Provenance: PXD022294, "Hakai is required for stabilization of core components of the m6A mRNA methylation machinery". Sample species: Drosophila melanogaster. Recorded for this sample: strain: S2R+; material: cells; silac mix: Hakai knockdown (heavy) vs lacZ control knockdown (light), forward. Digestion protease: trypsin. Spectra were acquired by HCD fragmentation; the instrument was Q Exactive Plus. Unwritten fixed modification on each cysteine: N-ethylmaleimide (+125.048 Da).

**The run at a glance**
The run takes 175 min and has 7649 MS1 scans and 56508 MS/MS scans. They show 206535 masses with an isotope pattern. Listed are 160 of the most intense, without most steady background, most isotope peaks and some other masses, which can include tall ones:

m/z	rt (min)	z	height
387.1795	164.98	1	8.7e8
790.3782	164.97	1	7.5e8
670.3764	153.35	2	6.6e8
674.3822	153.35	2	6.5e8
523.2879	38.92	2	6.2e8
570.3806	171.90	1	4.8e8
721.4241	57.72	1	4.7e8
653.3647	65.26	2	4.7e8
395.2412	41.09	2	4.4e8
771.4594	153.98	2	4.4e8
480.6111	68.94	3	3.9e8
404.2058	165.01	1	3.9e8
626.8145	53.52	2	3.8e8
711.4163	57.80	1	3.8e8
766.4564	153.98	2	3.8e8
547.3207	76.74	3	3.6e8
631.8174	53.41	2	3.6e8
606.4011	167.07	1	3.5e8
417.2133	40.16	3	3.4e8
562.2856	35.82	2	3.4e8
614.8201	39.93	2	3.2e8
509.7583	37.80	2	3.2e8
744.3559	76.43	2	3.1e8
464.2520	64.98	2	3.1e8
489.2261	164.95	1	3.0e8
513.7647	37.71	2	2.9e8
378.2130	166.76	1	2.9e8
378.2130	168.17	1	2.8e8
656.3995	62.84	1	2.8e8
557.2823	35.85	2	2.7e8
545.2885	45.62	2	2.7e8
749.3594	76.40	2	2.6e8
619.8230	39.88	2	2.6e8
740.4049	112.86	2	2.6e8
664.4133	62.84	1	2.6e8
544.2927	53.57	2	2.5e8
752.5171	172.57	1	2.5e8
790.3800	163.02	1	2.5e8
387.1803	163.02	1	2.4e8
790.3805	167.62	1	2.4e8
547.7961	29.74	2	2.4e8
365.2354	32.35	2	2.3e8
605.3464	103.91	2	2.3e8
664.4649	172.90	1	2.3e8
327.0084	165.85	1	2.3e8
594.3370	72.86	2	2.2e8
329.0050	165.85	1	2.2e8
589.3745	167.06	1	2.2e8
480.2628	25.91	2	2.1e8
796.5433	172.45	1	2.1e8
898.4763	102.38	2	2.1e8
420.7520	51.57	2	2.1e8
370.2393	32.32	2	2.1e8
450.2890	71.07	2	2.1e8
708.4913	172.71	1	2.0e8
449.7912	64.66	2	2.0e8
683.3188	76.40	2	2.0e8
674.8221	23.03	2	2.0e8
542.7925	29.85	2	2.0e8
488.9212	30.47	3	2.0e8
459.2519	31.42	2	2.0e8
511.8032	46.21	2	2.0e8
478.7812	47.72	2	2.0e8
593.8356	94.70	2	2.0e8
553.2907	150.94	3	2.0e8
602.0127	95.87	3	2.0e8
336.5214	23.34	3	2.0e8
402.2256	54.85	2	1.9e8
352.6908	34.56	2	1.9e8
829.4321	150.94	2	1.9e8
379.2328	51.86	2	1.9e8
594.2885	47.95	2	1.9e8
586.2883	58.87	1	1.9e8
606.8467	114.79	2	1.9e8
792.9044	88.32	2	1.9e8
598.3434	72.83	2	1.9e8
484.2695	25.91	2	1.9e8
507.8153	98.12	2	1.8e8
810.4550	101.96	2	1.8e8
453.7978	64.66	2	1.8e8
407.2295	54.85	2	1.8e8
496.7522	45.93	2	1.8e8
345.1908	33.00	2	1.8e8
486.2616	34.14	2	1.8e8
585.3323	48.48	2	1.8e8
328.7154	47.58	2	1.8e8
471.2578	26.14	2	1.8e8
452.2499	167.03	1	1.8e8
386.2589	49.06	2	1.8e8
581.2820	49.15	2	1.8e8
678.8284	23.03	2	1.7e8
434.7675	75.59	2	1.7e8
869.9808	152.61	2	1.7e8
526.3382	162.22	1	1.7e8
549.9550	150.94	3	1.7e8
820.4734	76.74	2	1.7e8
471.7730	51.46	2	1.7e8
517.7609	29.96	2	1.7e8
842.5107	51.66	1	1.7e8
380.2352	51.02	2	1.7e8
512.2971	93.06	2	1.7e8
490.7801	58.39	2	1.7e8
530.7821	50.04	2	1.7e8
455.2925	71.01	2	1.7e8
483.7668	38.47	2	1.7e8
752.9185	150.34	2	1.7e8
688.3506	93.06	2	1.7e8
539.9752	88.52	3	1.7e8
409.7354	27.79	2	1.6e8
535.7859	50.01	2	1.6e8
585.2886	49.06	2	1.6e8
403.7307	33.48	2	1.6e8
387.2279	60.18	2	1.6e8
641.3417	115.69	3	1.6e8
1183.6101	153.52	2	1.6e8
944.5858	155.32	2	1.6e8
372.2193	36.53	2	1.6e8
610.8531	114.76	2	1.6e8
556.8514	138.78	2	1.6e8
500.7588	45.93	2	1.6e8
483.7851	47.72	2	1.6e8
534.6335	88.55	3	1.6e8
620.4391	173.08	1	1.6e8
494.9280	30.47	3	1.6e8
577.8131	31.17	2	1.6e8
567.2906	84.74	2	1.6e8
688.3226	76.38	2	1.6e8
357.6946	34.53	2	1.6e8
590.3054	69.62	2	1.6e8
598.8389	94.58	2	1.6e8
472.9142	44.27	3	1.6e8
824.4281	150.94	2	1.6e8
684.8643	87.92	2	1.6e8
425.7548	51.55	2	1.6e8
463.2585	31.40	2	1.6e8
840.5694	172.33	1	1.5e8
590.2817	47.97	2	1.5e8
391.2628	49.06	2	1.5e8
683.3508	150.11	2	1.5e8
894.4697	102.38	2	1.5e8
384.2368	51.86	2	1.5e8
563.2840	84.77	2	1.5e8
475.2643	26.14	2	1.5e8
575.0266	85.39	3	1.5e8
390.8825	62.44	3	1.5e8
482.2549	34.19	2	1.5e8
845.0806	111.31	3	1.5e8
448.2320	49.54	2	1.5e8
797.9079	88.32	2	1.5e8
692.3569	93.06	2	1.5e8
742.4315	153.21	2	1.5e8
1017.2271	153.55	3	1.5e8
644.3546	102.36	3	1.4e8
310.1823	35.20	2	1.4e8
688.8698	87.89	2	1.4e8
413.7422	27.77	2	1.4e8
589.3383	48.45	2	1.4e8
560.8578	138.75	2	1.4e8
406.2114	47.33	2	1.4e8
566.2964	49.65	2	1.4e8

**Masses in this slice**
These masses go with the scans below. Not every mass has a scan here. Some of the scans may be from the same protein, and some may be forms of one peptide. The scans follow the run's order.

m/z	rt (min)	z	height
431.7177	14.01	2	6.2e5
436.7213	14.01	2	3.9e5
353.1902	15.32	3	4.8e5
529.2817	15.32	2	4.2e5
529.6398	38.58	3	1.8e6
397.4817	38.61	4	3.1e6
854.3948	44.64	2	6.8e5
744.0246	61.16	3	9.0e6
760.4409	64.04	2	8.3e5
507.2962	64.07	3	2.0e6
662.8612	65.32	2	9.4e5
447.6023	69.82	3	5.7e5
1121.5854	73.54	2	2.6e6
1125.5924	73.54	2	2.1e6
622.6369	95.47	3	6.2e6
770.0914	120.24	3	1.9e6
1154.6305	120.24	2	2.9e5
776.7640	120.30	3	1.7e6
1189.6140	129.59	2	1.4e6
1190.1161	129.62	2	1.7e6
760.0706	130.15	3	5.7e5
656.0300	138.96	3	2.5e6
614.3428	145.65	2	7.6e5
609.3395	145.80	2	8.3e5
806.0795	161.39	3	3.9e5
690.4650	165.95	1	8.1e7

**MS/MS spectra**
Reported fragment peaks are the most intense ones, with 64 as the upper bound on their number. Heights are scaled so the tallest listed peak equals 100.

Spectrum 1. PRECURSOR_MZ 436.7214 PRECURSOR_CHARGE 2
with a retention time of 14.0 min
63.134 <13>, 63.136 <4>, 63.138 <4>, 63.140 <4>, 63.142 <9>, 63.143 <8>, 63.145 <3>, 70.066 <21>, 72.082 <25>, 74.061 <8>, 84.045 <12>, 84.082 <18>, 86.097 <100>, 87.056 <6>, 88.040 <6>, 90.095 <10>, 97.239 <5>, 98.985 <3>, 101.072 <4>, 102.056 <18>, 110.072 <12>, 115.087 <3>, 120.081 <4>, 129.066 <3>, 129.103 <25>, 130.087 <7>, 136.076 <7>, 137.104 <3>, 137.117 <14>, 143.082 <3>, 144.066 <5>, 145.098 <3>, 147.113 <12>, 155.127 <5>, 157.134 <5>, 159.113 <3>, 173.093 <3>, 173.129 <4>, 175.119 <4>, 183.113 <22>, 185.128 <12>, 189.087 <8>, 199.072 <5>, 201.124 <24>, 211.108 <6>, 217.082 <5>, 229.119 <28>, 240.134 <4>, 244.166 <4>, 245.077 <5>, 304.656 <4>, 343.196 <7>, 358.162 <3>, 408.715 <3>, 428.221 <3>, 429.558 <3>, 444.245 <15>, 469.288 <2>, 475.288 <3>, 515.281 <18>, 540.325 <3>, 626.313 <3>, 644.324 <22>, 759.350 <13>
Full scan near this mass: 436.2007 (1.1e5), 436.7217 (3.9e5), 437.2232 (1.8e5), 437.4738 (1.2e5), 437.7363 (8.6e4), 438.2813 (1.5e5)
Rank 1: LDEATGTR(+10)
Confidence in the match: almost certain, 99%
Source protein: Methionine--tRNA ligase, mitochondrial (MetRS-m, Q9VFL5)
Fragment annotation: 74.061 -> imm(T); 84.045 -> imm(E-H2O); 86.097 -> imm(L/I); 88.040 -> imm(D); 102.056 -> imm(E); 185.128 -> y1; 201.124 -> a2; 211.108 -> b2-H2O; 229.119 -> b2; 343.196 -> y3; 358.162 -> b3; 444.245 -> y4; 515.281 -> y5; 626.313 -> y6-H2O; 644.324 -> y6; 759.350 -> y7

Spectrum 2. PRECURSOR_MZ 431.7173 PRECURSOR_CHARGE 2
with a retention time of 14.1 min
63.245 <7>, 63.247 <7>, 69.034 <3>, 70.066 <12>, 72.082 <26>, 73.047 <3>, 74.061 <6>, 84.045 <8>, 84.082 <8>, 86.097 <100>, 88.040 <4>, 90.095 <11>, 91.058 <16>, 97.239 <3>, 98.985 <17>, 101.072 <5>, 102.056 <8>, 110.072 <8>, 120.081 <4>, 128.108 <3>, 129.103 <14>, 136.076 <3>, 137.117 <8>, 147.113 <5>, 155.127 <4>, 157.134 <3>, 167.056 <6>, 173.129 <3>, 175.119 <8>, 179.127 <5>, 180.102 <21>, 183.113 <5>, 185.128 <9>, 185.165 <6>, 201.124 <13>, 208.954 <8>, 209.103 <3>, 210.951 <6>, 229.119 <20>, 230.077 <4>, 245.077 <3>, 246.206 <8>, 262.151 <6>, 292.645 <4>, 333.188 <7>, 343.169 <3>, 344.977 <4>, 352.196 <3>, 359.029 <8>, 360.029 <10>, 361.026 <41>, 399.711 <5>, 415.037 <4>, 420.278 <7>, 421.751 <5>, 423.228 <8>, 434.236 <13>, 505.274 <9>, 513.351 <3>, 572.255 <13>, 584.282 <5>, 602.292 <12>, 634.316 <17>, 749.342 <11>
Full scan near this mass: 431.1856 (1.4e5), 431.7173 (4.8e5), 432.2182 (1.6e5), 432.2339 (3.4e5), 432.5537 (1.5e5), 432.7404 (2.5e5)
Against scan 1, this peptide measures about 10.01 Da lighter. Recurring here: scan 1's b2. Shifted by that mass: scan 1's y1 to 175.119, y3 to 333.188, y4 to 434.236, y5 to 505.274, y6 to 634.316.
Rank 1: LDEATGTR
Confidence in the match: almost certain, 99%
Source protein: Methionine--tRNA ligase, mitochondrial (MetRS-m, Q9VFL5)
Fragment annotation: 74.061 -> imm(T); 84.045 -> imm(E-H2O); 86.097 -> imm(L/I); 88.040 -> imm(D); 102.056 -> imm(E); 175.119 -> y1; 201.124 -> a2; 229.119 -> b2; 333.188 -> y3; 434.236 -> y4; 505.274 -> y5; 634.316 -> y6; 749.342 -> y7

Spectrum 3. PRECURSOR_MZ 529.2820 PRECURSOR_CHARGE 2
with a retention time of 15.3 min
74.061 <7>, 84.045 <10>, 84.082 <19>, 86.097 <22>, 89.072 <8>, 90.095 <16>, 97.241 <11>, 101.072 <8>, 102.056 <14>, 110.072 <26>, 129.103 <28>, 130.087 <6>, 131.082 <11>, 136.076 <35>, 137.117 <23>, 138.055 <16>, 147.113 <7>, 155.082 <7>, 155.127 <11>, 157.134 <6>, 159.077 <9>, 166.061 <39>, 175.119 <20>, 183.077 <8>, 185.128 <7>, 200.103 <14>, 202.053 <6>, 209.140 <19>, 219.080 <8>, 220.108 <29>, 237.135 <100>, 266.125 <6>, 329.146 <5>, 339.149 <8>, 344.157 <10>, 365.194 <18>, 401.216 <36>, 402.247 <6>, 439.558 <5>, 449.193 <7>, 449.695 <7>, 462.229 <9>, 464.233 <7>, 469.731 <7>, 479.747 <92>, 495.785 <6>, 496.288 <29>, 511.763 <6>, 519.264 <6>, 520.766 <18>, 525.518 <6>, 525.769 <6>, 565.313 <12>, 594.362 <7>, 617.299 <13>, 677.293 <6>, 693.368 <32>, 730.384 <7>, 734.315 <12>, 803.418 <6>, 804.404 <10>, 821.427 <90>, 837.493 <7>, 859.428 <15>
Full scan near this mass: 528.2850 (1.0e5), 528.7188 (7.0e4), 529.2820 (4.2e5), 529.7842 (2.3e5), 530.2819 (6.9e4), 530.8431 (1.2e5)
Rank 1: VHQQYAGVR
Confidence in the match: almost certain, 99%
Source protein: NAD(+) kinase (Nadk1a, A1Z9F0)
Fragment annotation: 84.045 -> imm(Q-NH3); 101.072 -> imm(Q); 110.072 -> imm(H); 136.076 -> imm(Y); 175.119 -> y1; 209.140 -> a2; 237.135 -> b2; 266.125 -> int HQ; 365.194 -> b3; 402.247 -> y4; 479.747 -> y8^2; 520.766 -> parent-NH3^2; 565.313 -> y5; 693.368 -> y6; 804.404 -> y7-NH3; 821.427 -> y7

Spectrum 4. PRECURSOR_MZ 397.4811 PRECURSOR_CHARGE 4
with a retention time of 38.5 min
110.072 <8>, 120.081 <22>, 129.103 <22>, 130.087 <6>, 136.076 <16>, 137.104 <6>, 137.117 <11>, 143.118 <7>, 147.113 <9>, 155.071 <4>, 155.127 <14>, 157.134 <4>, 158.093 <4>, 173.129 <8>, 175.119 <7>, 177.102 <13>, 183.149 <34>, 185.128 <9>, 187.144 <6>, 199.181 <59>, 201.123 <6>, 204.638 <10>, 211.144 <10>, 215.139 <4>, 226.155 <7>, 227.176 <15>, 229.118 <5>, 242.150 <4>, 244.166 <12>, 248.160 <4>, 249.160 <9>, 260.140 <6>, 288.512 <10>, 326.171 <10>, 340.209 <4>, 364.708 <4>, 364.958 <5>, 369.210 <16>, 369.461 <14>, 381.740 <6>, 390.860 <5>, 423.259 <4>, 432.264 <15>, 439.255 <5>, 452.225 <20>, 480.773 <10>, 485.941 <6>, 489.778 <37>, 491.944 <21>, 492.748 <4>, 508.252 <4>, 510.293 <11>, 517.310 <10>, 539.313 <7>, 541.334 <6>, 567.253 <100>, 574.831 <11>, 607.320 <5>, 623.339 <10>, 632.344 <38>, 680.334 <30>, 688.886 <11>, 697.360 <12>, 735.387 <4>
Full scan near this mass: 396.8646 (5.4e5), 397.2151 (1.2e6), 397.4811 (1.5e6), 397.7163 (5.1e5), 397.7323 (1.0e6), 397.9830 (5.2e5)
Rank 1: LPIDAVDTHRPKPK
Confidence in the match: almost certain, 99%
Source protein: 6-phosphofructo 2-kinase/fructose 2,6-bisphosphatase long form (Pfrx, Q9VWH7)
Fragment annotation: 110.072 -> imm(H); 129.103 -> y1-H2O; 130.087 -> y1-NH3; 147.113 -> y1; 183.149 -> a2; 211.144 -> b2; 226.155 -> y2-H2O; 244.166 -> y2; 288.512 -> y7^3; 326.171 -> int PID; 369.210 -> y13^4; 369.461 -> y13^4+i; 381.740 -> y6^2; 423.259 -> y7-H2O^2; 432.264 -> y7^2; 439.255 -> b4; 480.773 -> y8-H2O^2; 489.778 -> y8^2; 491.944 -> y13^3; 510.293 -> b5; 539.313 -> y9^2; 574.831 -> y10^2; 623.339 -> y11-H2O^2; 632.344 -> y11^2; 688.886 -> y12^2

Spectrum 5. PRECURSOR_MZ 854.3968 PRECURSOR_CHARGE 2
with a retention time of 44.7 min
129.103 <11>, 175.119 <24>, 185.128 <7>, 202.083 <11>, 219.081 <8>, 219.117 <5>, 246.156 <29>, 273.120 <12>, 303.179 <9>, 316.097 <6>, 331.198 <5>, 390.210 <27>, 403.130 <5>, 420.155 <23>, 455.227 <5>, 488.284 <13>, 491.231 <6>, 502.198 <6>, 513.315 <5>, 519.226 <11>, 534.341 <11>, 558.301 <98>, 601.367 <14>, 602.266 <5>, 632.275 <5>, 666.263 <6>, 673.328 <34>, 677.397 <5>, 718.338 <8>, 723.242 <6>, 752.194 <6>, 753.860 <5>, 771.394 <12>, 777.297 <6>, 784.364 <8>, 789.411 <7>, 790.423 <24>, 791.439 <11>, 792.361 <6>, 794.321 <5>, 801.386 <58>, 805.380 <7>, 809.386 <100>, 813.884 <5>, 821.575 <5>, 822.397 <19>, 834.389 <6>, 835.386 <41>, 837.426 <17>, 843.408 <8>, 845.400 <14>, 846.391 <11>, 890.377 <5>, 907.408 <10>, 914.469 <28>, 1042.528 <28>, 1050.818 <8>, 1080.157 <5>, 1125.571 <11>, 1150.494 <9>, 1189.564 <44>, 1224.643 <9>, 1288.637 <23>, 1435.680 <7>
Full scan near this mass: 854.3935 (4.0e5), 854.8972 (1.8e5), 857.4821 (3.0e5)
Rank 1: NSAM(ox)VM(ox)QIQDPASQR
Confidence in the match: almost certain, 99%
Source protein: NAD(+) kinase (Nadk1a, A1Z9F0)
Fragment annotation: 175.119 -> y1; 202.083 -> b2; 219.081 -> int AM(ox); 273.120 -> b3; 303.179 -> y2; 390.210 -> y3; 403.130 -> b4-NH3; 420.155 -> b4; 455.227 -> b5-CH4SO; 491.231 -> a5; 502.198 -> b5-NH3; 519.226 -> b5; 558.301 -> y5; 602.266 -> b6-CH4SO; 666.263 -> b6; 673.328 -> y6; 718.338 -> y12^2; 753.860 -> y13^2; 777.297 -> b7-NH3; 784.364 -> y7-NH3; 794.321 -> b7; 801.386 -> y7; 822.397 -> parent-CH4SO^2; 843.408 -> b8-CH4SO; 845.400 -> parent-H2O^2; 890.377 -> b8-NH3; 907.408 -> b8; 914.469 -> y8; 1042.528 -> y9; 1125.571 -> y10-CH4SO; 1150.494 -> b10; 1189.564 -> y10; 1224.643 -> y11-CH4SO; 1288.637 -> y11; 1435.680 -> y12

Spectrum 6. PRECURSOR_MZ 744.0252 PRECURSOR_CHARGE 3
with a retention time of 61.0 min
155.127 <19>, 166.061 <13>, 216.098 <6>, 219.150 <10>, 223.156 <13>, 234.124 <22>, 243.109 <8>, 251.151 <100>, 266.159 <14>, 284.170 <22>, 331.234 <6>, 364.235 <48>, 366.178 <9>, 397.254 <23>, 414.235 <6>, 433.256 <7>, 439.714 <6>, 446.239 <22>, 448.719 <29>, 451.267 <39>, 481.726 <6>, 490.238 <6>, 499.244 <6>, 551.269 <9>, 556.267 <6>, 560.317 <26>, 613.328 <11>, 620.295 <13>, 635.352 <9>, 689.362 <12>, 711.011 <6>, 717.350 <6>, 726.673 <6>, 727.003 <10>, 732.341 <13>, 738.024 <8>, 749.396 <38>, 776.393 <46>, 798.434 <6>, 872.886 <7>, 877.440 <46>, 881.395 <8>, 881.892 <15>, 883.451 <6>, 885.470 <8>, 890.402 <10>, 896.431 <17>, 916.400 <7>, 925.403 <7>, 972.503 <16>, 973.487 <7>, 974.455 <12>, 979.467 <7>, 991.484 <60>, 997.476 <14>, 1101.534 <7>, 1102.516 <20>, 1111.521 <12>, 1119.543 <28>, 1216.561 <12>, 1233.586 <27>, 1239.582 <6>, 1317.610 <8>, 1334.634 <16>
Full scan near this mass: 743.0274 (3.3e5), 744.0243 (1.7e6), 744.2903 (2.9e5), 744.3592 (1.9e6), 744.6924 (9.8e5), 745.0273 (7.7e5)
Rank 1: unidentified

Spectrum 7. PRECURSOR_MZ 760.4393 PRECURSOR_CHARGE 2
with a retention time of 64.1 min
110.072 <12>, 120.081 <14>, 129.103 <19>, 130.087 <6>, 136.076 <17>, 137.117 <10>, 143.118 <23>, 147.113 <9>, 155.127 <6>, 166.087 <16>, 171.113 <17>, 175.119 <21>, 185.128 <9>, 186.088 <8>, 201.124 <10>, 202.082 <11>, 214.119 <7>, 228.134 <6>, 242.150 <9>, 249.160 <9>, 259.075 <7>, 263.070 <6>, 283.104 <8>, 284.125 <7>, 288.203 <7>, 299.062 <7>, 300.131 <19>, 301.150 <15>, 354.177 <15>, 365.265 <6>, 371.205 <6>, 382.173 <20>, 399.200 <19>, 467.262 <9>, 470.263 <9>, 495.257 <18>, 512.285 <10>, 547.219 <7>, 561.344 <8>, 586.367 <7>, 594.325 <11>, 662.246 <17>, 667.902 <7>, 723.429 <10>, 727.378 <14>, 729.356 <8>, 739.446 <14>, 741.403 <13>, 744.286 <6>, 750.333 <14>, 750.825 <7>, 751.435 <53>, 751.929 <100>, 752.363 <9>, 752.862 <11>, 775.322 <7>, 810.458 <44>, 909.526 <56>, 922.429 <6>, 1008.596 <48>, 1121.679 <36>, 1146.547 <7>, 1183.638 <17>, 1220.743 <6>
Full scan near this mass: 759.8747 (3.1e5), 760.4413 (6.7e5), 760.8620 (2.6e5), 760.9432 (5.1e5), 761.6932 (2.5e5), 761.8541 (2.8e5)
Rank 1: QGNVLVVSHQAVLR
Confidence in the match: almost certain, 99%
Source protein: 6-phosphofructo 2-kinase/fructose 2,6-bisphosphatase long form (Pfrx, Q9VWH7)
Fragment annotation: 110.072 -> imm(H); 143.118 -> int AV-CO; 171.113 -> int AV; 175.119 -> y1; 186.088 -> b2; 214.119 -> int NV; 283.104 -> b3-NH3; 288.203 -> y2; 300.131 -> b3; 371.205 -> a4; 382.173 -> b4-NH3; 399.200 -> b4; 495.257 -> b5-NH3; 512.285 -> b5; 561.344 -> y10^2; 586.367 -> y5; 594.325 -> b6-NH3; 667.902 -> y12^2; 723.429 -> y6; 751.435 -> parent-H2O^2; 751.929 -> parent-NH3^2; 810.458 -> y7; 909.526 -> y8; 1008.596 -> y9; 1121.679 -> y10; 1220.743 -> y11

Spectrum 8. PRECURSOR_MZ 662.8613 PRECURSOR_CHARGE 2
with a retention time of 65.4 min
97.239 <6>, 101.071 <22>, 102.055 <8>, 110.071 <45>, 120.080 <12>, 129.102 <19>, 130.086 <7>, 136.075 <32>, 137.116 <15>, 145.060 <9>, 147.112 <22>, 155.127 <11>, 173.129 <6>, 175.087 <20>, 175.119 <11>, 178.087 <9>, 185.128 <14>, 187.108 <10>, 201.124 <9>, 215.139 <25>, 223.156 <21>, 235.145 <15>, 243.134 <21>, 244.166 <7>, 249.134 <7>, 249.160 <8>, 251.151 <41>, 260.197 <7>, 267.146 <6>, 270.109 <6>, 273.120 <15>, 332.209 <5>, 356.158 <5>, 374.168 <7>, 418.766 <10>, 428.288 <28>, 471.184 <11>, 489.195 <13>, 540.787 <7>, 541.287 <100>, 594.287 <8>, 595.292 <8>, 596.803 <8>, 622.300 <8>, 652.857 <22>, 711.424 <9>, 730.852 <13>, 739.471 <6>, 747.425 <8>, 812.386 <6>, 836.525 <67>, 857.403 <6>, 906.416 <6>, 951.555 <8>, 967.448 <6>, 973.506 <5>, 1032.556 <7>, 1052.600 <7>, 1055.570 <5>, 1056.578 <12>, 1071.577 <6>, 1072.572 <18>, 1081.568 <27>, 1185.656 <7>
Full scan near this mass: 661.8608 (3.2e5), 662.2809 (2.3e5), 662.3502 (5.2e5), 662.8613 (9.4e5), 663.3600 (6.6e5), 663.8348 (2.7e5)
Rank 1: SGQTDPPTIPIAK
Confidence in the match: almost certain, 99%
Source protein: Methionine aminopeptidase 2 (und, O61540)
Fragment annotation: 101.071 -> imm(Q); 129.102 -> y1-H2O; 130.086 -> y1-NH3; 145.060 -> b2; 147.112 -> y1; 201.124 -> y2-NH3; 273.120 -> b3; 356.158 -> b4-H2O; 374.168 -> b4; 418.766 -> y8^2; 428.288 -> y4; 471.184 -> b5-H2O; 489.195 -> b5; 739.471 -> y7; 836.525 -> y8; 951.555 -> y9; 1052.600 -> y10

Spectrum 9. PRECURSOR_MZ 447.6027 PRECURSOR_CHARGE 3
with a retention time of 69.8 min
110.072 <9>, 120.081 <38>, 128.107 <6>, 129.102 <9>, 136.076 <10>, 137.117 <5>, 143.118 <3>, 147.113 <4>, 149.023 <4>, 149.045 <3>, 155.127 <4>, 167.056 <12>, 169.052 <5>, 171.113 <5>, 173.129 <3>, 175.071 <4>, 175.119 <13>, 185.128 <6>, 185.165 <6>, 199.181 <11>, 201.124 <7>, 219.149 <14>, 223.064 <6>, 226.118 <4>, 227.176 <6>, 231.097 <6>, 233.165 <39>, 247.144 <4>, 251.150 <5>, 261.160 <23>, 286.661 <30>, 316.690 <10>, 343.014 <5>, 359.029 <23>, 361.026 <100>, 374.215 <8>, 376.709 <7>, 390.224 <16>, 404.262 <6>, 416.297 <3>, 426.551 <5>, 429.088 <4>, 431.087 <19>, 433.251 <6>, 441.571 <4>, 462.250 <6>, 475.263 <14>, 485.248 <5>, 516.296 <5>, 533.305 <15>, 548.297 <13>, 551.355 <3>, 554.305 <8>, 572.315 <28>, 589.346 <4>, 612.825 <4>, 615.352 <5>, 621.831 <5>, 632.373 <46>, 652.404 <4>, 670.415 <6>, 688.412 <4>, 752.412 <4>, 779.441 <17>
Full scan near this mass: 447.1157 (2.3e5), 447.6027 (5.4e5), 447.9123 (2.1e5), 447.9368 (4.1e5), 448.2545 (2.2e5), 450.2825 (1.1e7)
Rank 1: LLDKLSVPTAQR
Confidence in the match: almost certain, 99%
Source protein: Methionine--tRNA ligase, mitochondrial (MetRS-m, Q9VFL5)
Fragment annotation: 175.119 -> y1; 199.181 -> a2; 227.176 -> b2; 286.661 -> y5^2; 374.215 -> y3; 475.263 -> y4; 554.305 -> y5-H2O; 572.315 -> y5; 652.404 -> b6-H2O; 670.415 -> b6

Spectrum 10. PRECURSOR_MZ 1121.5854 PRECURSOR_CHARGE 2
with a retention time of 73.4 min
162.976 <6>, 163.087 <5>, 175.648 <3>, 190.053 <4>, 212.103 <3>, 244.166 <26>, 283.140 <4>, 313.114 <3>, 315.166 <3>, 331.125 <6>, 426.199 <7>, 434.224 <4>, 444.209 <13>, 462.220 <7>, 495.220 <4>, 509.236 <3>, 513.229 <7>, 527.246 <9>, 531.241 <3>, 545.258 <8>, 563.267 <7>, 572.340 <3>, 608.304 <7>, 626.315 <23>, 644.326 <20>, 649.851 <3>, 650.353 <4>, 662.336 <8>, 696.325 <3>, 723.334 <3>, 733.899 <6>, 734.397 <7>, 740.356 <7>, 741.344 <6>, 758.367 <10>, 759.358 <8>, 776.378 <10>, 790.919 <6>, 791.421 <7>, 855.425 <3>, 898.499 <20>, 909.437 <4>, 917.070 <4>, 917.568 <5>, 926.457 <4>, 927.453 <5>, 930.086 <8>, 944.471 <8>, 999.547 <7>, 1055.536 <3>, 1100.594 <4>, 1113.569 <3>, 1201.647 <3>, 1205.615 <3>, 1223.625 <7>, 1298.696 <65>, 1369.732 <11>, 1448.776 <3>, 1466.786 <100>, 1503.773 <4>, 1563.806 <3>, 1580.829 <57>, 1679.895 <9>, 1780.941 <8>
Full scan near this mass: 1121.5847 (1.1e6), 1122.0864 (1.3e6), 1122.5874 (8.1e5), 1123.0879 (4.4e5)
Rank 1: SSSSITVNPAPTTTPSAAQTVPK
Confidence in the match: almost certain, 99%
Source protein: NAD(+) kinase (Nadk1a, A1Z9F0)
Fragment annotation: 212.103 -> int NP; 244.166 -> y2; 283.140 -> int NPA; 315.166 -> int TVN; 331.125 -> b4-H2O; 434.224 -> a5; 444.209 -> b5-H2O; 462.220 -> b5; 545.258 -> b6-H2O; 563.267 -> b6; 572.340 -> y5; 644.326 -> b7-H2O; 649.851 -> y13^2; 650.353 -> y13^2+i; 662.336 -> b7; 733.899 -> y15^2; 734.397 -> y15^2+i; 758.367 -> b8-H2O; 759.358 -> b8-NH3; 776.378 -> b8; 790.919 -> y16^2; 791.421 -> y16^2+i; 855.425 -> b9-H2O; 898.499 -> y9; 926.457 -> b10-H2O; 944.471 -> b10; 999.547 -> y10; 1100.594 -> y11; 1201.647 -> y12; 1298.696 -> y13; 1369.732 -> y14; 1448.776 -> y15-H2O; 1466.786 -> y15; 1563.806 -> y16-NH3; 1580.829 -> y16; 1679.895 -> y17; 1780.941 -> y18

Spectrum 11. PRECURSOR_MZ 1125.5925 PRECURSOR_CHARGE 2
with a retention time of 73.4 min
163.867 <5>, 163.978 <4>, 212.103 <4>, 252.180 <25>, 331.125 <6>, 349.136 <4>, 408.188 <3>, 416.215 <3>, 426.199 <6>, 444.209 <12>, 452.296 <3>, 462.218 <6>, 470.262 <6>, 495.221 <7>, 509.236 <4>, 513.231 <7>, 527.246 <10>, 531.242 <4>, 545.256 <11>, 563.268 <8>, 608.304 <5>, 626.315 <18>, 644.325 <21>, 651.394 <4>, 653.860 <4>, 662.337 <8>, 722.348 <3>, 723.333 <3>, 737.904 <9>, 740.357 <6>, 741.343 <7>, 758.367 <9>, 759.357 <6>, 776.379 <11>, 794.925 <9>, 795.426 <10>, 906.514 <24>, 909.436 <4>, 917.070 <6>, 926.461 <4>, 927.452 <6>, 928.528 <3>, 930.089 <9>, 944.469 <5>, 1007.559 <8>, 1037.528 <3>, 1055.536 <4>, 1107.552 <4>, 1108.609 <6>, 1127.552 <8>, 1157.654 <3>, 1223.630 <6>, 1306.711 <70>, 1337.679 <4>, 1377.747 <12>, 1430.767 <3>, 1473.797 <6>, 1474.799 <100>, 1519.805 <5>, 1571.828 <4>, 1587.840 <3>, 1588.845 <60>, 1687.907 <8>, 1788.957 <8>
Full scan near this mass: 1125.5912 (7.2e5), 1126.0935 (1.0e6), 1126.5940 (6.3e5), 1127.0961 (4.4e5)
Compared with scan 10, this peptide measures about 8.01 Da heavier. Recurring here: scan 10's b5, b6, b7, b8 and b10. Shifted by that mass: that scan's y2 to 252.180, y9 to 906.514, y10 to 1007.559, y11 to 1108.609, y13 to 1306.711.
Rank 1: SSSSITVNPAPTTTPSAAQTVPK(+8)
Confidence in the match: almost certain, 99%
Source protein: NAD(+) kinase (Nadk1a, A1Z9F0)
Fragment annotation: 212.103 -> int NP; 252.180 -> y2; 331.125 -> b4-H2O; 349.136 -> b4; 444.209 -> b5-H2O; 452.296 -> y4; 462.218 -> b5; 545.256 -> b6-H2O; 563.268 -> b6; 644.325 -> b7-H2O; 651.394 -> y6; 653.860 -> y13^2; 662.337 -> b7; 737.904 -> y15^2; 758.367 -> b8-H2O; 759.357 -> b8-NH3; 776.379 -> b8; 794.925 -> y16^2; 795.426 -> y16^2+i; 906.514 -> y9; 926.461 -> b10-H2O; 944.469 -> b10; 1007.559 -> y10; 1108.609 -> y11; 1306.711 -> y13; 1377.747 -> y14; 1474.799 -> y15; 1571.828 -> y16-NH3; 1588.845 -> y16; 1687.907 -> y17; 1788.957 -> y18

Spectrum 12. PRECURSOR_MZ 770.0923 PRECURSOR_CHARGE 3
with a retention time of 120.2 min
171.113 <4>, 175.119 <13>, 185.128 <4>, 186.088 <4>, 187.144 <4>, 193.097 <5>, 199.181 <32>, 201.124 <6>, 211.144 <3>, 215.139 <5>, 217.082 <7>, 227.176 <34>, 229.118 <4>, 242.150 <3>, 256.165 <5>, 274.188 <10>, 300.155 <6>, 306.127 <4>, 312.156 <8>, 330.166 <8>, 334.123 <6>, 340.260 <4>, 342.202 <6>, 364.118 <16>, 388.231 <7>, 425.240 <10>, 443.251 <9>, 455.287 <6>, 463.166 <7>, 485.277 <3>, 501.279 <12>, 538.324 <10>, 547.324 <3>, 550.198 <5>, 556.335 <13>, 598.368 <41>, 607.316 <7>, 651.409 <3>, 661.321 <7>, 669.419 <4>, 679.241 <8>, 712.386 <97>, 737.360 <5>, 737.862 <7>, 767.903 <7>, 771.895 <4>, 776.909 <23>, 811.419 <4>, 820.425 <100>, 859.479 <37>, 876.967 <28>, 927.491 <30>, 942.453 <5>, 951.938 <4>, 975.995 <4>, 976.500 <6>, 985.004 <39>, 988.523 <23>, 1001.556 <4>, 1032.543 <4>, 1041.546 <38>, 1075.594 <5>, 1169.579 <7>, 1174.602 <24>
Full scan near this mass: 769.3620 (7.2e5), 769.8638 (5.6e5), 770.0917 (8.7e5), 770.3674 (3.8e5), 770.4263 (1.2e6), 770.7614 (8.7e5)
Rank 1: ILLDTLSEPLPDVSVSRPSNR
Confidence in the match: almost certain, 99%
Source protein: Methionine--tRNA ligase, mitochondrial (MetRS-m, Q9VFL5)
Fragment annotation: 175.119 -> y1; 187.144 -> int TL-CO; 199.181 -> a2; 201.124 -> int LS; 211.144 -> int PL; 215.139 -> int TL; 217.082 -> int DT; 227.176 -> b2; 229.118 -> int LD; 312.156 -> int PDV; 330.166 -> int LDT; 340.260 -> b3; 342.202 -> int LLD; 425.240 -> int LPDV; 443.251 -> int LLDT; 455.287 -> b4; 501.279 -> y9^2; 538.324 -> b5-H2O; 556.335 -> b5; 607.316 -> y11^2; 651.409 -> b6-H2O; 669.419 -> b6; 712.386 -> y13^2; 767.903 -> y14-H2O^2; 776.909 -> y14^2; 811.419 -> y15-H2O^2; 820.425 -> y15^2; 876.967 -> y16^2; 927.491 -> y17^2; 975.995 -> y18-H2O^2; 976.500 -> y18-NH3^2; 985.004 -> y18^2; 1001.556 -> y9; 1032.543 -> y19-H2O^2; 1041.546 -> y19^2

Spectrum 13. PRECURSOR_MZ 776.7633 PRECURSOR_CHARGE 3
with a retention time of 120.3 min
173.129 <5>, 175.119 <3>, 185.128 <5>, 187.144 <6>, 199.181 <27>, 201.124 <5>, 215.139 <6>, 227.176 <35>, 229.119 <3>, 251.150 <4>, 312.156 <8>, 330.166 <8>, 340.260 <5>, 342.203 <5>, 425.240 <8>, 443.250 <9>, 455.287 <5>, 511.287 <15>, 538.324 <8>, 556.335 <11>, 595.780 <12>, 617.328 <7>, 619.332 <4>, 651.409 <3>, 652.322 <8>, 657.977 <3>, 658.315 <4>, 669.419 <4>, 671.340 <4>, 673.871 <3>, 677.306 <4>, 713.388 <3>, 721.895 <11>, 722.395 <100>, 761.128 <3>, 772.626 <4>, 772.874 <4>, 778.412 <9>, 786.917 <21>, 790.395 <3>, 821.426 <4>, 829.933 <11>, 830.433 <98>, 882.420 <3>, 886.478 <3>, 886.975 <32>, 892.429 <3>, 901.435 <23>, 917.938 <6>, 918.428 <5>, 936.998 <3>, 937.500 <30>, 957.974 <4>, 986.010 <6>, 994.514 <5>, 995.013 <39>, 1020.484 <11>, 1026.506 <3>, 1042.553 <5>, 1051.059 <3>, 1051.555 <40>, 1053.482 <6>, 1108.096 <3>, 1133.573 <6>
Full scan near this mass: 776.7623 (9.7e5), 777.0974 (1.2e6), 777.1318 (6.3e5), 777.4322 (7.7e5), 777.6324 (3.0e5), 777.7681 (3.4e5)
Against scan 12, this peptide measures about 20.01 Da heavier. Recurring here: that scan's b2, b3, b4, b5 and b6. Shifted by that mass, divided by the ion's charge: scan 12's y9^2 to 511.287, y11^2 to 617.328, y13^2 to 722.395, y14^2 to 786.917, y15^2 to 830.433.
Rank 1: ILLDTLSEPLPDVSVSR(+10)PSNR(+10)
Confidence in the match: almost certain, 99%
Source protein: Methionine--tRNA ligase, mitochondrial (MetRS-m, Q9VFL5)
Fragment annotation: 173.129 -> int LS-CO; 185.128 -> y1; 187.144 -> int TL-CO; 199.181 -> a2; 201.124 -> int LS; 215.139 -> int TL; 227.176 -> b2; 229.119 -> int LD; 312.156 -> int PDV; 330.166 -> int LDT; 340.260 -> b3; 342.203 -> int LLD; 425.240 -> int LPDV; 443.250 -> int LLDT; 455.287 -> b4; 511.287 -> y9^2; 538.324 -> b5-H2O; 556.335 -> b5; 617.328 -> y11^2; 651.409 -> b6-H2O; 669.419 -> b6; 673.871 -> y12^2; 713.388 -> y13-H2O^2; 722.395 -> y13^2; 786.917 -> y14^2; 821.426 -> y15-H2O^2; 830.433 -> y15^2; 886.975 -> y16^2; 937.500 -> y17^2; 986.010 -> y18-H2O^2; 995.013 -> y18^2; 1042.553 -> y19-H2O^2; 1051.555 -> y19^2; 1108.096 -> y20^2

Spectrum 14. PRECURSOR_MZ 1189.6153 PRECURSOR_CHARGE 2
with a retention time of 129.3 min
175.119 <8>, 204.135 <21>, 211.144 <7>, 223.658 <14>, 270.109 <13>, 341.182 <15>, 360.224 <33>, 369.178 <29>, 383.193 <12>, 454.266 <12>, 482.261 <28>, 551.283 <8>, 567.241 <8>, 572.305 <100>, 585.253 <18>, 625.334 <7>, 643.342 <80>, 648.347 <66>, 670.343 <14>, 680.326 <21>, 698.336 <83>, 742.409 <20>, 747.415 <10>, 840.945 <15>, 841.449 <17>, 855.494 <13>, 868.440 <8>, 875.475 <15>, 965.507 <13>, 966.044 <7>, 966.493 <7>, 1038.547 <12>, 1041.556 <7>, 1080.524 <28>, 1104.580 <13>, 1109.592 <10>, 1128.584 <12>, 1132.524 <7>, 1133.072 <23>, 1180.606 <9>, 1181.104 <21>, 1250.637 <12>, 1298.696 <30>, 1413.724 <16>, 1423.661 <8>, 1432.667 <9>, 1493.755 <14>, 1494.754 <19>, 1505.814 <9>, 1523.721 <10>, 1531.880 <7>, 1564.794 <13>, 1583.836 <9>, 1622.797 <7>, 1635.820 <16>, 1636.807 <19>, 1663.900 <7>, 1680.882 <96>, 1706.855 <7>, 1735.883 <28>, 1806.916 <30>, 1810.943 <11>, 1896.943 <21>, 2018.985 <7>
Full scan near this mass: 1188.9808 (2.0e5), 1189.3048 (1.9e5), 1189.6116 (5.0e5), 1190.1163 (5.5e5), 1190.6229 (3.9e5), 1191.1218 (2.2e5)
Rank 1: IPGDVSEPGLDGLSGELVAPDGVGK
Confidence in the match: almost certain, 99%
Source protein: 6-phosphofructo 2-kinase/fructose 2,6-bisphosphatase long form (Pfrx, Q9VWH7)
Fragment annotation: 204.135 -> y2; 211.144 -> b2; 270.109 -> int PGD; 360.224 -> y4; 369.178 -> int PGDV; 383.193 -> b4; 454.266 -> a5; 482.261 -> b5; 551.283 -> b6-H2O; 572.305 -> y6; 585.253 -> int PGDVSE; 625.334 -> y7-H2O; 643.342 -> y7; 670.343 -> a7; 680.326 -> b7-H2O; 698.336 -> b7; 742.409 -> y8; 840.945 -> y18^2; 841.449 -> y18^2+i; 855.494 -> y9; 1041.556 -> y11; 1080.524 -> b11; 1128.584 -> y12; 1133.072 -> y24^2; 1180.606 -> parent-H2O^2; 1181.104 -> parent-NH3^2; 1250.637 -> b13; 1298.696 -> y14; 1413.724 -> y15; 1523.721 -> b16; 1583.836 -> y17; 1636.807 -> b17; 1680.882 -> y18; 1735.883 -> b18; 1806.916 -> b19; 1896.943 -> y20; 2018.985 -> b21

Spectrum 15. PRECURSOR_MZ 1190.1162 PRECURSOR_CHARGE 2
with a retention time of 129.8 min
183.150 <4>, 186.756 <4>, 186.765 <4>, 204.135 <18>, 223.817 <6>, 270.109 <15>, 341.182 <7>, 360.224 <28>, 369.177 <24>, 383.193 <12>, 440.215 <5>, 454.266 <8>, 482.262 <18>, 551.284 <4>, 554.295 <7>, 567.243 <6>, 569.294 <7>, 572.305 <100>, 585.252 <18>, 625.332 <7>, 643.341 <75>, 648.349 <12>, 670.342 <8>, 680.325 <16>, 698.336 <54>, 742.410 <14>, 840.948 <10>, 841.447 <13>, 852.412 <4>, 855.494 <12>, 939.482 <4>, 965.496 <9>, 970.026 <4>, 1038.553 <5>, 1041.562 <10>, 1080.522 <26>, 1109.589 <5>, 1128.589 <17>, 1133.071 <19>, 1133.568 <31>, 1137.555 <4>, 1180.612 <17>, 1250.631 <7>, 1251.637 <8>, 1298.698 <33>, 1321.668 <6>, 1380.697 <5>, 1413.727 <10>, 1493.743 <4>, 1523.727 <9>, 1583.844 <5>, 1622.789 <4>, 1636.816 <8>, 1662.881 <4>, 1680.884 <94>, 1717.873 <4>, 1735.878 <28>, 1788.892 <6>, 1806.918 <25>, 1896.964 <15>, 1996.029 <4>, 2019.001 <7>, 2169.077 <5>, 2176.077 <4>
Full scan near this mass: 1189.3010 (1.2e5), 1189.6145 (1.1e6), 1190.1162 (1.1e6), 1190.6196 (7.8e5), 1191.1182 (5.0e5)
Rank 1: IPGDVSEPGLDGLSGELVAPDGVGK picked at isotope +1
Confidence in the match: almost certain, 99%
Source protein: 6-phosphofructo 2-kinase/fructose 2,6-bisphosphatase long form (Pfrx, Q9VWH7)
Fragment annotation: 183.150 -> a2; 204.135 -> y2; 270.109 -> int PGD; 360.224 -> y4; 369.177 -> int PGDV; 383.193 -> b4; 440.215 -> int PGLDG; 454.266 -> a5; 482.262 -> b5; 551.284 -> b6-H2O; 554.295 -> y6-H2O; 569.294 -> b6; 572.305 -> y6; 585.252 -> int PGDVSE; 625.332 -> y7-H2O; 643.341 -> y7; 670.342 -> a7; 680.325 -> b7-H2O; 698.336 -> b7; 742.410 -> y8; 840.948 -> y18^2; 841.447 -> y18^2+i; 852.412 -> b9; 855.494 -> y9; 965.496 -> b10; 1041.562 -> y11; 1080.522 -> b11; 1128.589 -> y12; 1133.071 -> y24^2; 1133.568 -> y24^2+i; 1137.555 -> b12; 1180.612 -> parent-H2O^2; 1250.631 -> b13; 1251.637 -> b13+i; 1298.698 -> y14; 1413.727 -> y15; 1523.727 -> b16; 1583.844 -> y17; 1636.816 -> b17; 1662.881 -> y18-H2O; 1680.884 -> y18; 1717.873 -> b18-H2O; 1735.878 -> b18; 1788.892 -> b19-H2O; 1806.918 -> b19; 1896.964 -> y20; 1996.029 -> y21; 2019.001 -> b21

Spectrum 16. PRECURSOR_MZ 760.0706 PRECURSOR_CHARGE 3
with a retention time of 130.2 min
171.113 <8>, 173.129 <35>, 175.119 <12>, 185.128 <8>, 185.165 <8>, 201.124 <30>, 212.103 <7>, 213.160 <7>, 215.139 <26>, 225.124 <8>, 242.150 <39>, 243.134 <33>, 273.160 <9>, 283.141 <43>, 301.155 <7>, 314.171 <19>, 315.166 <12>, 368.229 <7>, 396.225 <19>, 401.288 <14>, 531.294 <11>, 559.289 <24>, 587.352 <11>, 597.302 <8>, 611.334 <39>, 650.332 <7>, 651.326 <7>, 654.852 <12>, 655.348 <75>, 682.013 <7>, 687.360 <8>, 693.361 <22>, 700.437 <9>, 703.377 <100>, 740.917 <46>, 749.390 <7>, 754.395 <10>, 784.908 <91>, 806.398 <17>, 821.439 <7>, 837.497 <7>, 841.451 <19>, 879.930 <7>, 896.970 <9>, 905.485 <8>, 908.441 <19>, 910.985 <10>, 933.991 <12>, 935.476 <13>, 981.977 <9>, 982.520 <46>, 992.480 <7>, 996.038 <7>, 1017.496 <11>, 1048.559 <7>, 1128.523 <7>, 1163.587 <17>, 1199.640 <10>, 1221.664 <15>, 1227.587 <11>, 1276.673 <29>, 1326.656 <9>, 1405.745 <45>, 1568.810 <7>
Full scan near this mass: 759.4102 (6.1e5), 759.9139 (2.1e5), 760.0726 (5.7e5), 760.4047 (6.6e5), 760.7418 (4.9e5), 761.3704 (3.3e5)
Rank 1: SLNPGQIYPSPSAEHLADLLR
Confidence in the match: almost certain, 99%
Source protein: Methionine--tRNA ligase, mitochondrial (MetRS-m, Q9VFL5)
Fragment annotation: 173.129 -> a2; 175.119 -> y1; 185.128 -> int LA; 201.124 -> b2; 212.103 -> int NP; 242.150 -> int QI; 283.141 -> int PGQ; 315.166 -> b3; 396.225 -> int PGQI; 401.288 -> y3; 559.289 -> int PGQIY; 587.352 -> y5; 597.302 -> b6; 611.334 -> y11^2; 654.852 -> y12^2; 655.348 -> y18^3; 693.361 -> b7-NH3; 700.437 -> y6; 703.377 -> y13^2; 754.395 -> parent-NH3^3; 784.908 -> y14^2; 837.497 -> y7; 841.451 -> y15^2; 896.970 -> y16-NH3^2; 905.485 -> y16^2; 933.991 -> y17^2; 982.520 -> y18^2; 1221.664 -> y11; 1405.745 -> y13; 1568.810 -> y14
Looks chimeric with: LEAFGFNAVVVDGHDVEELSK/3 at m/z 759.05, with 243.134 -> b2; 314.171 -> b3; 1128.523 -> y10; 1227.587 -> y11; 1326.656 -> y12

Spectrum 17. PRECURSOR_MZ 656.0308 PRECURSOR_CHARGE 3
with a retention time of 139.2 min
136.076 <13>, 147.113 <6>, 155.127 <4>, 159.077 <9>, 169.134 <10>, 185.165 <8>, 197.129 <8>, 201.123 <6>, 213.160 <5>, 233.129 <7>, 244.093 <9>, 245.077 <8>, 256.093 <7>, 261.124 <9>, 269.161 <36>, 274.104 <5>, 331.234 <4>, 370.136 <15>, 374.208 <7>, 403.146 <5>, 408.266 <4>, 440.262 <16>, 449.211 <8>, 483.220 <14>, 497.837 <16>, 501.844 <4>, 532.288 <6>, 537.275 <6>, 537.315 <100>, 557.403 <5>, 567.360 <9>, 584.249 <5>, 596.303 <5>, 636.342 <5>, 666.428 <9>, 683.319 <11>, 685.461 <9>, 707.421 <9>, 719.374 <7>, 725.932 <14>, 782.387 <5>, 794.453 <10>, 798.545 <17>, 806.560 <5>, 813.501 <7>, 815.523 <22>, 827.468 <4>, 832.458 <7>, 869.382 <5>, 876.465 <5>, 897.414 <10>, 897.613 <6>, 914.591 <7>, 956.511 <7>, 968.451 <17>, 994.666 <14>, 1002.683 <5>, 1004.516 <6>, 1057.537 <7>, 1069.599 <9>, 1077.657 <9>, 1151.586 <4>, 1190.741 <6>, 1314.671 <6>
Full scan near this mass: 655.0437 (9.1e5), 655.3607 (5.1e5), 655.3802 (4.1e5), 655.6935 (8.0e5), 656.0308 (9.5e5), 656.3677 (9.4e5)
Rank 1: SADELPYLYVPLHTVIK(+8)
Confidence in the match: almost certain, 99%
Source protein: 6-phosphofructo 2-kinase/fructose 2,6-bisphosphatase long form (Pfrx, Q9VWH7)
Fragment annotation: 136.076 -> imm(Y); 155.127 -> y1; 159.077 -> b2; 256.093 -> b3-H2O; 274.104 -> b3; 403.146 -> b4; 408.266 -> y7^2; 725.932 -> y12^2; 815.523 -> y7; 914.591 -> y8; 1077.657 -> y9; 1190.741 -> y10

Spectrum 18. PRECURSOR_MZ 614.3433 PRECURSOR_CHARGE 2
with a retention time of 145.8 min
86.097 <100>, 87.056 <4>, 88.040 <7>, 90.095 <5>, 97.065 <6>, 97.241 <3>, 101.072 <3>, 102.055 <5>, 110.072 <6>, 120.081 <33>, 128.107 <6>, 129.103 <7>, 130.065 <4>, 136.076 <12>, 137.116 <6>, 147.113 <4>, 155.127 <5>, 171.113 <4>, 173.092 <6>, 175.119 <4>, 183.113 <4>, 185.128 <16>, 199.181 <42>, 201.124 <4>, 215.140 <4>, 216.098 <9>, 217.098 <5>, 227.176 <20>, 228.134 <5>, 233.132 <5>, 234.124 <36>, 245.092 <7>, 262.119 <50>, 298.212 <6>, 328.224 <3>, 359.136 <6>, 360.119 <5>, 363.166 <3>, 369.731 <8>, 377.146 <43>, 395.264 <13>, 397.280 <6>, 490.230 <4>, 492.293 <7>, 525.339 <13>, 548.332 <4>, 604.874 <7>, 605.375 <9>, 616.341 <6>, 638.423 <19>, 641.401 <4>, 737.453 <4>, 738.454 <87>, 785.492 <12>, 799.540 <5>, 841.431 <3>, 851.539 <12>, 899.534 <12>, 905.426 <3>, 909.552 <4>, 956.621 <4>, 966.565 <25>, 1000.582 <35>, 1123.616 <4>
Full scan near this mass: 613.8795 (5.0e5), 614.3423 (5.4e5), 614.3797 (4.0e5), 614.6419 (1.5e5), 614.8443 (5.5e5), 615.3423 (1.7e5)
Rank 1: NFDLPFVPLR(+10)
Confidence in the match: almost certain, 99%
Source protein: Methionine aminopeptidase 2 (und, O61540)
Fragment annotation: 86.097 -> imm(L/I); 87.056 -> a1; 88.040 -> imm(D); 120.081 -> imm(F); 185.128 -> y1; 234.124 -> a2; 245.092 -> b2-NH3; 262.119 -> b2; 298.212 -> y2; 359.136 -> b3-H2O; 360.119 -> b3-NH3; 369.731 -> y6^2; 377.146 -> b3; 395.264 -> y3; 490.230 -> b4; 641.401 -> y5; 738.454 -> y6; 851.539 -> y7; 966.565 -> y8

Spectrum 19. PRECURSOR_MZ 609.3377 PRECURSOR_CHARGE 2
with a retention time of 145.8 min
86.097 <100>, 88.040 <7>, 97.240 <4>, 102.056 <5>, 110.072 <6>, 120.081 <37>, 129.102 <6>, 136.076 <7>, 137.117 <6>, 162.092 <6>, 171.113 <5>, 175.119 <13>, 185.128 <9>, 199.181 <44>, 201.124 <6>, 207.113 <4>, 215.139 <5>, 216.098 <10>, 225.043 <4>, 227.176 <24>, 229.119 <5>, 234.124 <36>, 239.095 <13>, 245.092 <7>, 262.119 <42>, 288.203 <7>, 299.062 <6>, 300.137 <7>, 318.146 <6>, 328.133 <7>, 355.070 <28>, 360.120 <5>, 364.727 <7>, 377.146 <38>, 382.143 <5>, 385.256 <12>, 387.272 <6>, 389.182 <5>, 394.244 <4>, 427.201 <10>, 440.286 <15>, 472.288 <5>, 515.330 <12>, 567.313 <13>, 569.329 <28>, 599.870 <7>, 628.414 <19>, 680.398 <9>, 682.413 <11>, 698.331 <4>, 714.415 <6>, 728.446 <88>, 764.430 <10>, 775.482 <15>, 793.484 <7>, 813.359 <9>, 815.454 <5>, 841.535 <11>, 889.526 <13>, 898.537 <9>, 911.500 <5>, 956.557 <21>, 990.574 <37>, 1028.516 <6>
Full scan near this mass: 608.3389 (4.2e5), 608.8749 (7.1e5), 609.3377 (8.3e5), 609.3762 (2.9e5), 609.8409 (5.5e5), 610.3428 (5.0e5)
Against scan 18, the neutral mass is about 10.01 Da lighter. Recurring here: scan 18's b2 and b3. Shifted by that mass, divided by the ion's charge: that scan's y1 to 175.119, y2 to 288.203, y3 to 385.256, y6 to 728.446, y6^2 to 364.727.
Rank 1: NFDLPFVPLR
Confidence in the match: almost certain, 99%
Source protein: Methionine aminopeptidase 2 (und, O61540)
Fragment annotation: 86.097 -> imm(L/I); 88.040 -> imm(D); 120.081 -> imm(F); 175.119 -> y1; 201.124 -> int DL-CO; 229.119 -> int DL; 234.124 -> a2; 245.092 -> b2-NH3; 262.119 -> b2; 288.203 -> y2; 360.120 -> b3-NH3; 364.727 -> y6^2; 377.146 -> b3; 385.256 -> y3; 728.446 -> y6; 841.535 -> y7; 956.557 -> y8
Looks chimeric with: LLTNFLQVLR/2 at m/z 608.88, with 227.176 -> b2; 387.272 -> y3; 515.330 -> y4; 628.414 -> y5; 775.482 -> y6; 889.526 -> y7; 990.574 -> y8

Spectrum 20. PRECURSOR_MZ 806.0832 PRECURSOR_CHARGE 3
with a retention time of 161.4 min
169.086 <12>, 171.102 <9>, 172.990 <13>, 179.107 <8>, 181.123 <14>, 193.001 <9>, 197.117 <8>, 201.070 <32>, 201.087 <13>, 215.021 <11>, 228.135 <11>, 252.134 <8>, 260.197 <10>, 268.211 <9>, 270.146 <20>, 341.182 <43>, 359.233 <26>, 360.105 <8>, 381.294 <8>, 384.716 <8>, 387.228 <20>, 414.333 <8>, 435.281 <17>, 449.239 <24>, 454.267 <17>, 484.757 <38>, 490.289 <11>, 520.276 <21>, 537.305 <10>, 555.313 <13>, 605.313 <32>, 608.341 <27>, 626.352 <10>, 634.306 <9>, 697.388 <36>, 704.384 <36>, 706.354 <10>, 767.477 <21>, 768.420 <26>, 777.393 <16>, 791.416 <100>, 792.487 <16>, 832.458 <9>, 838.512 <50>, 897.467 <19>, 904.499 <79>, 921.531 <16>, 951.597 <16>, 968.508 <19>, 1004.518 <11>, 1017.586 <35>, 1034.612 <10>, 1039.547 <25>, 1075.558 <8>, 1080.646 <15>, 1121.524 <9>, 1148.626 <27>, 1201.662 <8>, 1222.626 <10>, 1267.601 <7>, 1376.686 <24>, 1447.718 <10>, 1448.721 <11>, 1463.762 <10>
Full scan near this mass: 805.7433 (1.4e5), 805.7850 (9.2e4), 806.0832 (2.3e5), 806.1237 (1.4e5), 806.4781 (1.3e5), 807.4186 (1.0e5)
Rank 1: INTDIYQELRQ(deam)AAEAHRQTR picked at isotope +2
Confidence in the match: less likely, 35%
Not ruled out: INTDIYQ(deam)ELRQAAEAHRQTR picked at isotope +2, less likely, 20%; INTDIYQELRQAAEAHRQTR picked at isotope +3, less likely, 10%; IN(deam)TDIYQELRQAAEAHRQTR picked at isotope +2, less likely, 5%
Deamidation and a 13C precursor both add about 1 Da.
Source protein: Methionine aminopeptidase 2 (und, O61540), if the peptide is right
Fragment annotation (best match): 228.135 -> b2; 384.716 -> y6^2; 449.239 -> y7^2; 484.757 -> y8^2; 520.276 -> y9^2; 697.388 -> y5; 768.420 -> y6; 897.467 -> y7; 968.508 -> y8; 1039.547 -> y9

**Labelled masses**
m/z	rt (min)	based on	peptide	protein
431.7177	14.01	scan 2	LDEATGTR	MetRS-m
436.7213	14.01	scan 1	LDEATGTR(+10)	MetRS-m
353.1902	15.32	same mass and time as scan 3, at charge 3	VHQQYAGVR	Nadk1a
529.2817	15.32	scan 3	VHQQYAGVR	Nadk1a
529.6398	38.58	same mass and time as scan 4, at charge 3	LPIDAVDTHRPKPK	Pfrx
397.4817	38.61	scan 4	LPIDAVDTHRPKPK	Pfrx
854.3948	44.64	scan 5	NSAM(ox)VM(ox)QIQDPASQR	Nadk1a
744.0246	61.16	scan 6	not assigned	-
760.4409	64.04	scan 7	QGNVLVVSHQAVLR	Pfrx
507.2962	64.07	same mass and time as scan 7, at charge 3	QGNVLVVSHQAVLR	Pfrx
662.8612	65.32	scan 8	SGQTDPPTIPIAK	und
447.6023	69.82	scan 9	LLDKLSVPTAQR	MetRS-m
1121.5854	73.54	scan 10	SSSSITVNPAPTTTPSAAQTVPK	Nadk1a
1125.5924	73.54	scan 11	SSSSITVNPAPTTTPSAAQTVPK(+8)	Nadk1a
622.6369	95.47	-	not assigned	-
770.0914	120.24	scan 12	ILLDTLSEPLPDVSVSRPSNR	MetRS-m
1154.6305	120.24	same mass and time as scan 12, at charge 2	ILLDTLSEPLPDVSVSRPSNR	MetRS-m
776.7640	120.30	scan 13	ILLDTLSEPLPDVSVSR(+10)PSNR(+10)	MetRS-m
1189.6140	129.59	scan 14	IPGDVSEPGLDGLSGELVAPDGVGK	Pfrx
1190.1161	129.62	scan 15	IPGDVSEPGLDGLSGELVAPDGVGK picked at isotope +1	Pfrx
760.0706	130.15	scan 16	SLNPGQIYPSPSAEHLADLLR	MetRS-m
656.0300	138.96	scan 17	SADELPYLYVPLHTVIK(+8)	Pfrx
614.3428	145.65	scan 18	NFDLPFVPLR(+10)	und
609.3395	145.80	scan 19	NFDLPFVPLR	und
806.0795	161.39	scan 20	INTDIYQELRQ(deam)AAEAHRQTR picked at isotope +2 (only a guess)	und, if the peptide is right
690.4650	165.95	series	likely a PEG-type polymer or detergent, one of a series with steps of C2H4O	-

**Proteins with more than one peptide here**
- Scans 1, 2, 9, 12, 13 and 16: 4 peptides of Methionine--tRNA ligase, mitochondrial (MetRS-m, Q9VFL5). These scans cover residues 158-165, 211-231, 384-404 and 499-510 of its 582 residues.
- Scans 3, 5, 10 and 11: 3 peptides of NAD(+) kinase (Nadk1a, A1Z9F0). These scans cover residues 3-25, 103-117 and 184-192 of its 520 residues.
- Scans 4, 7, 14, 15 and 17: 4 peptides of 6-phosphofructo 2-kinase/fructose 2,6-bisphosphatase long form (Pfrx, Q9VWH7). These scans cover residues 599-612, 622-638 and 653-691 of its 716 residues.
- Scans 8, 18 and 19: 2 peptides of Methionine aminopeptidase 2 (und, O61540). These scans cover residues 77-89 and 356-365 of its 448 residues. Scan 20 may belong here too.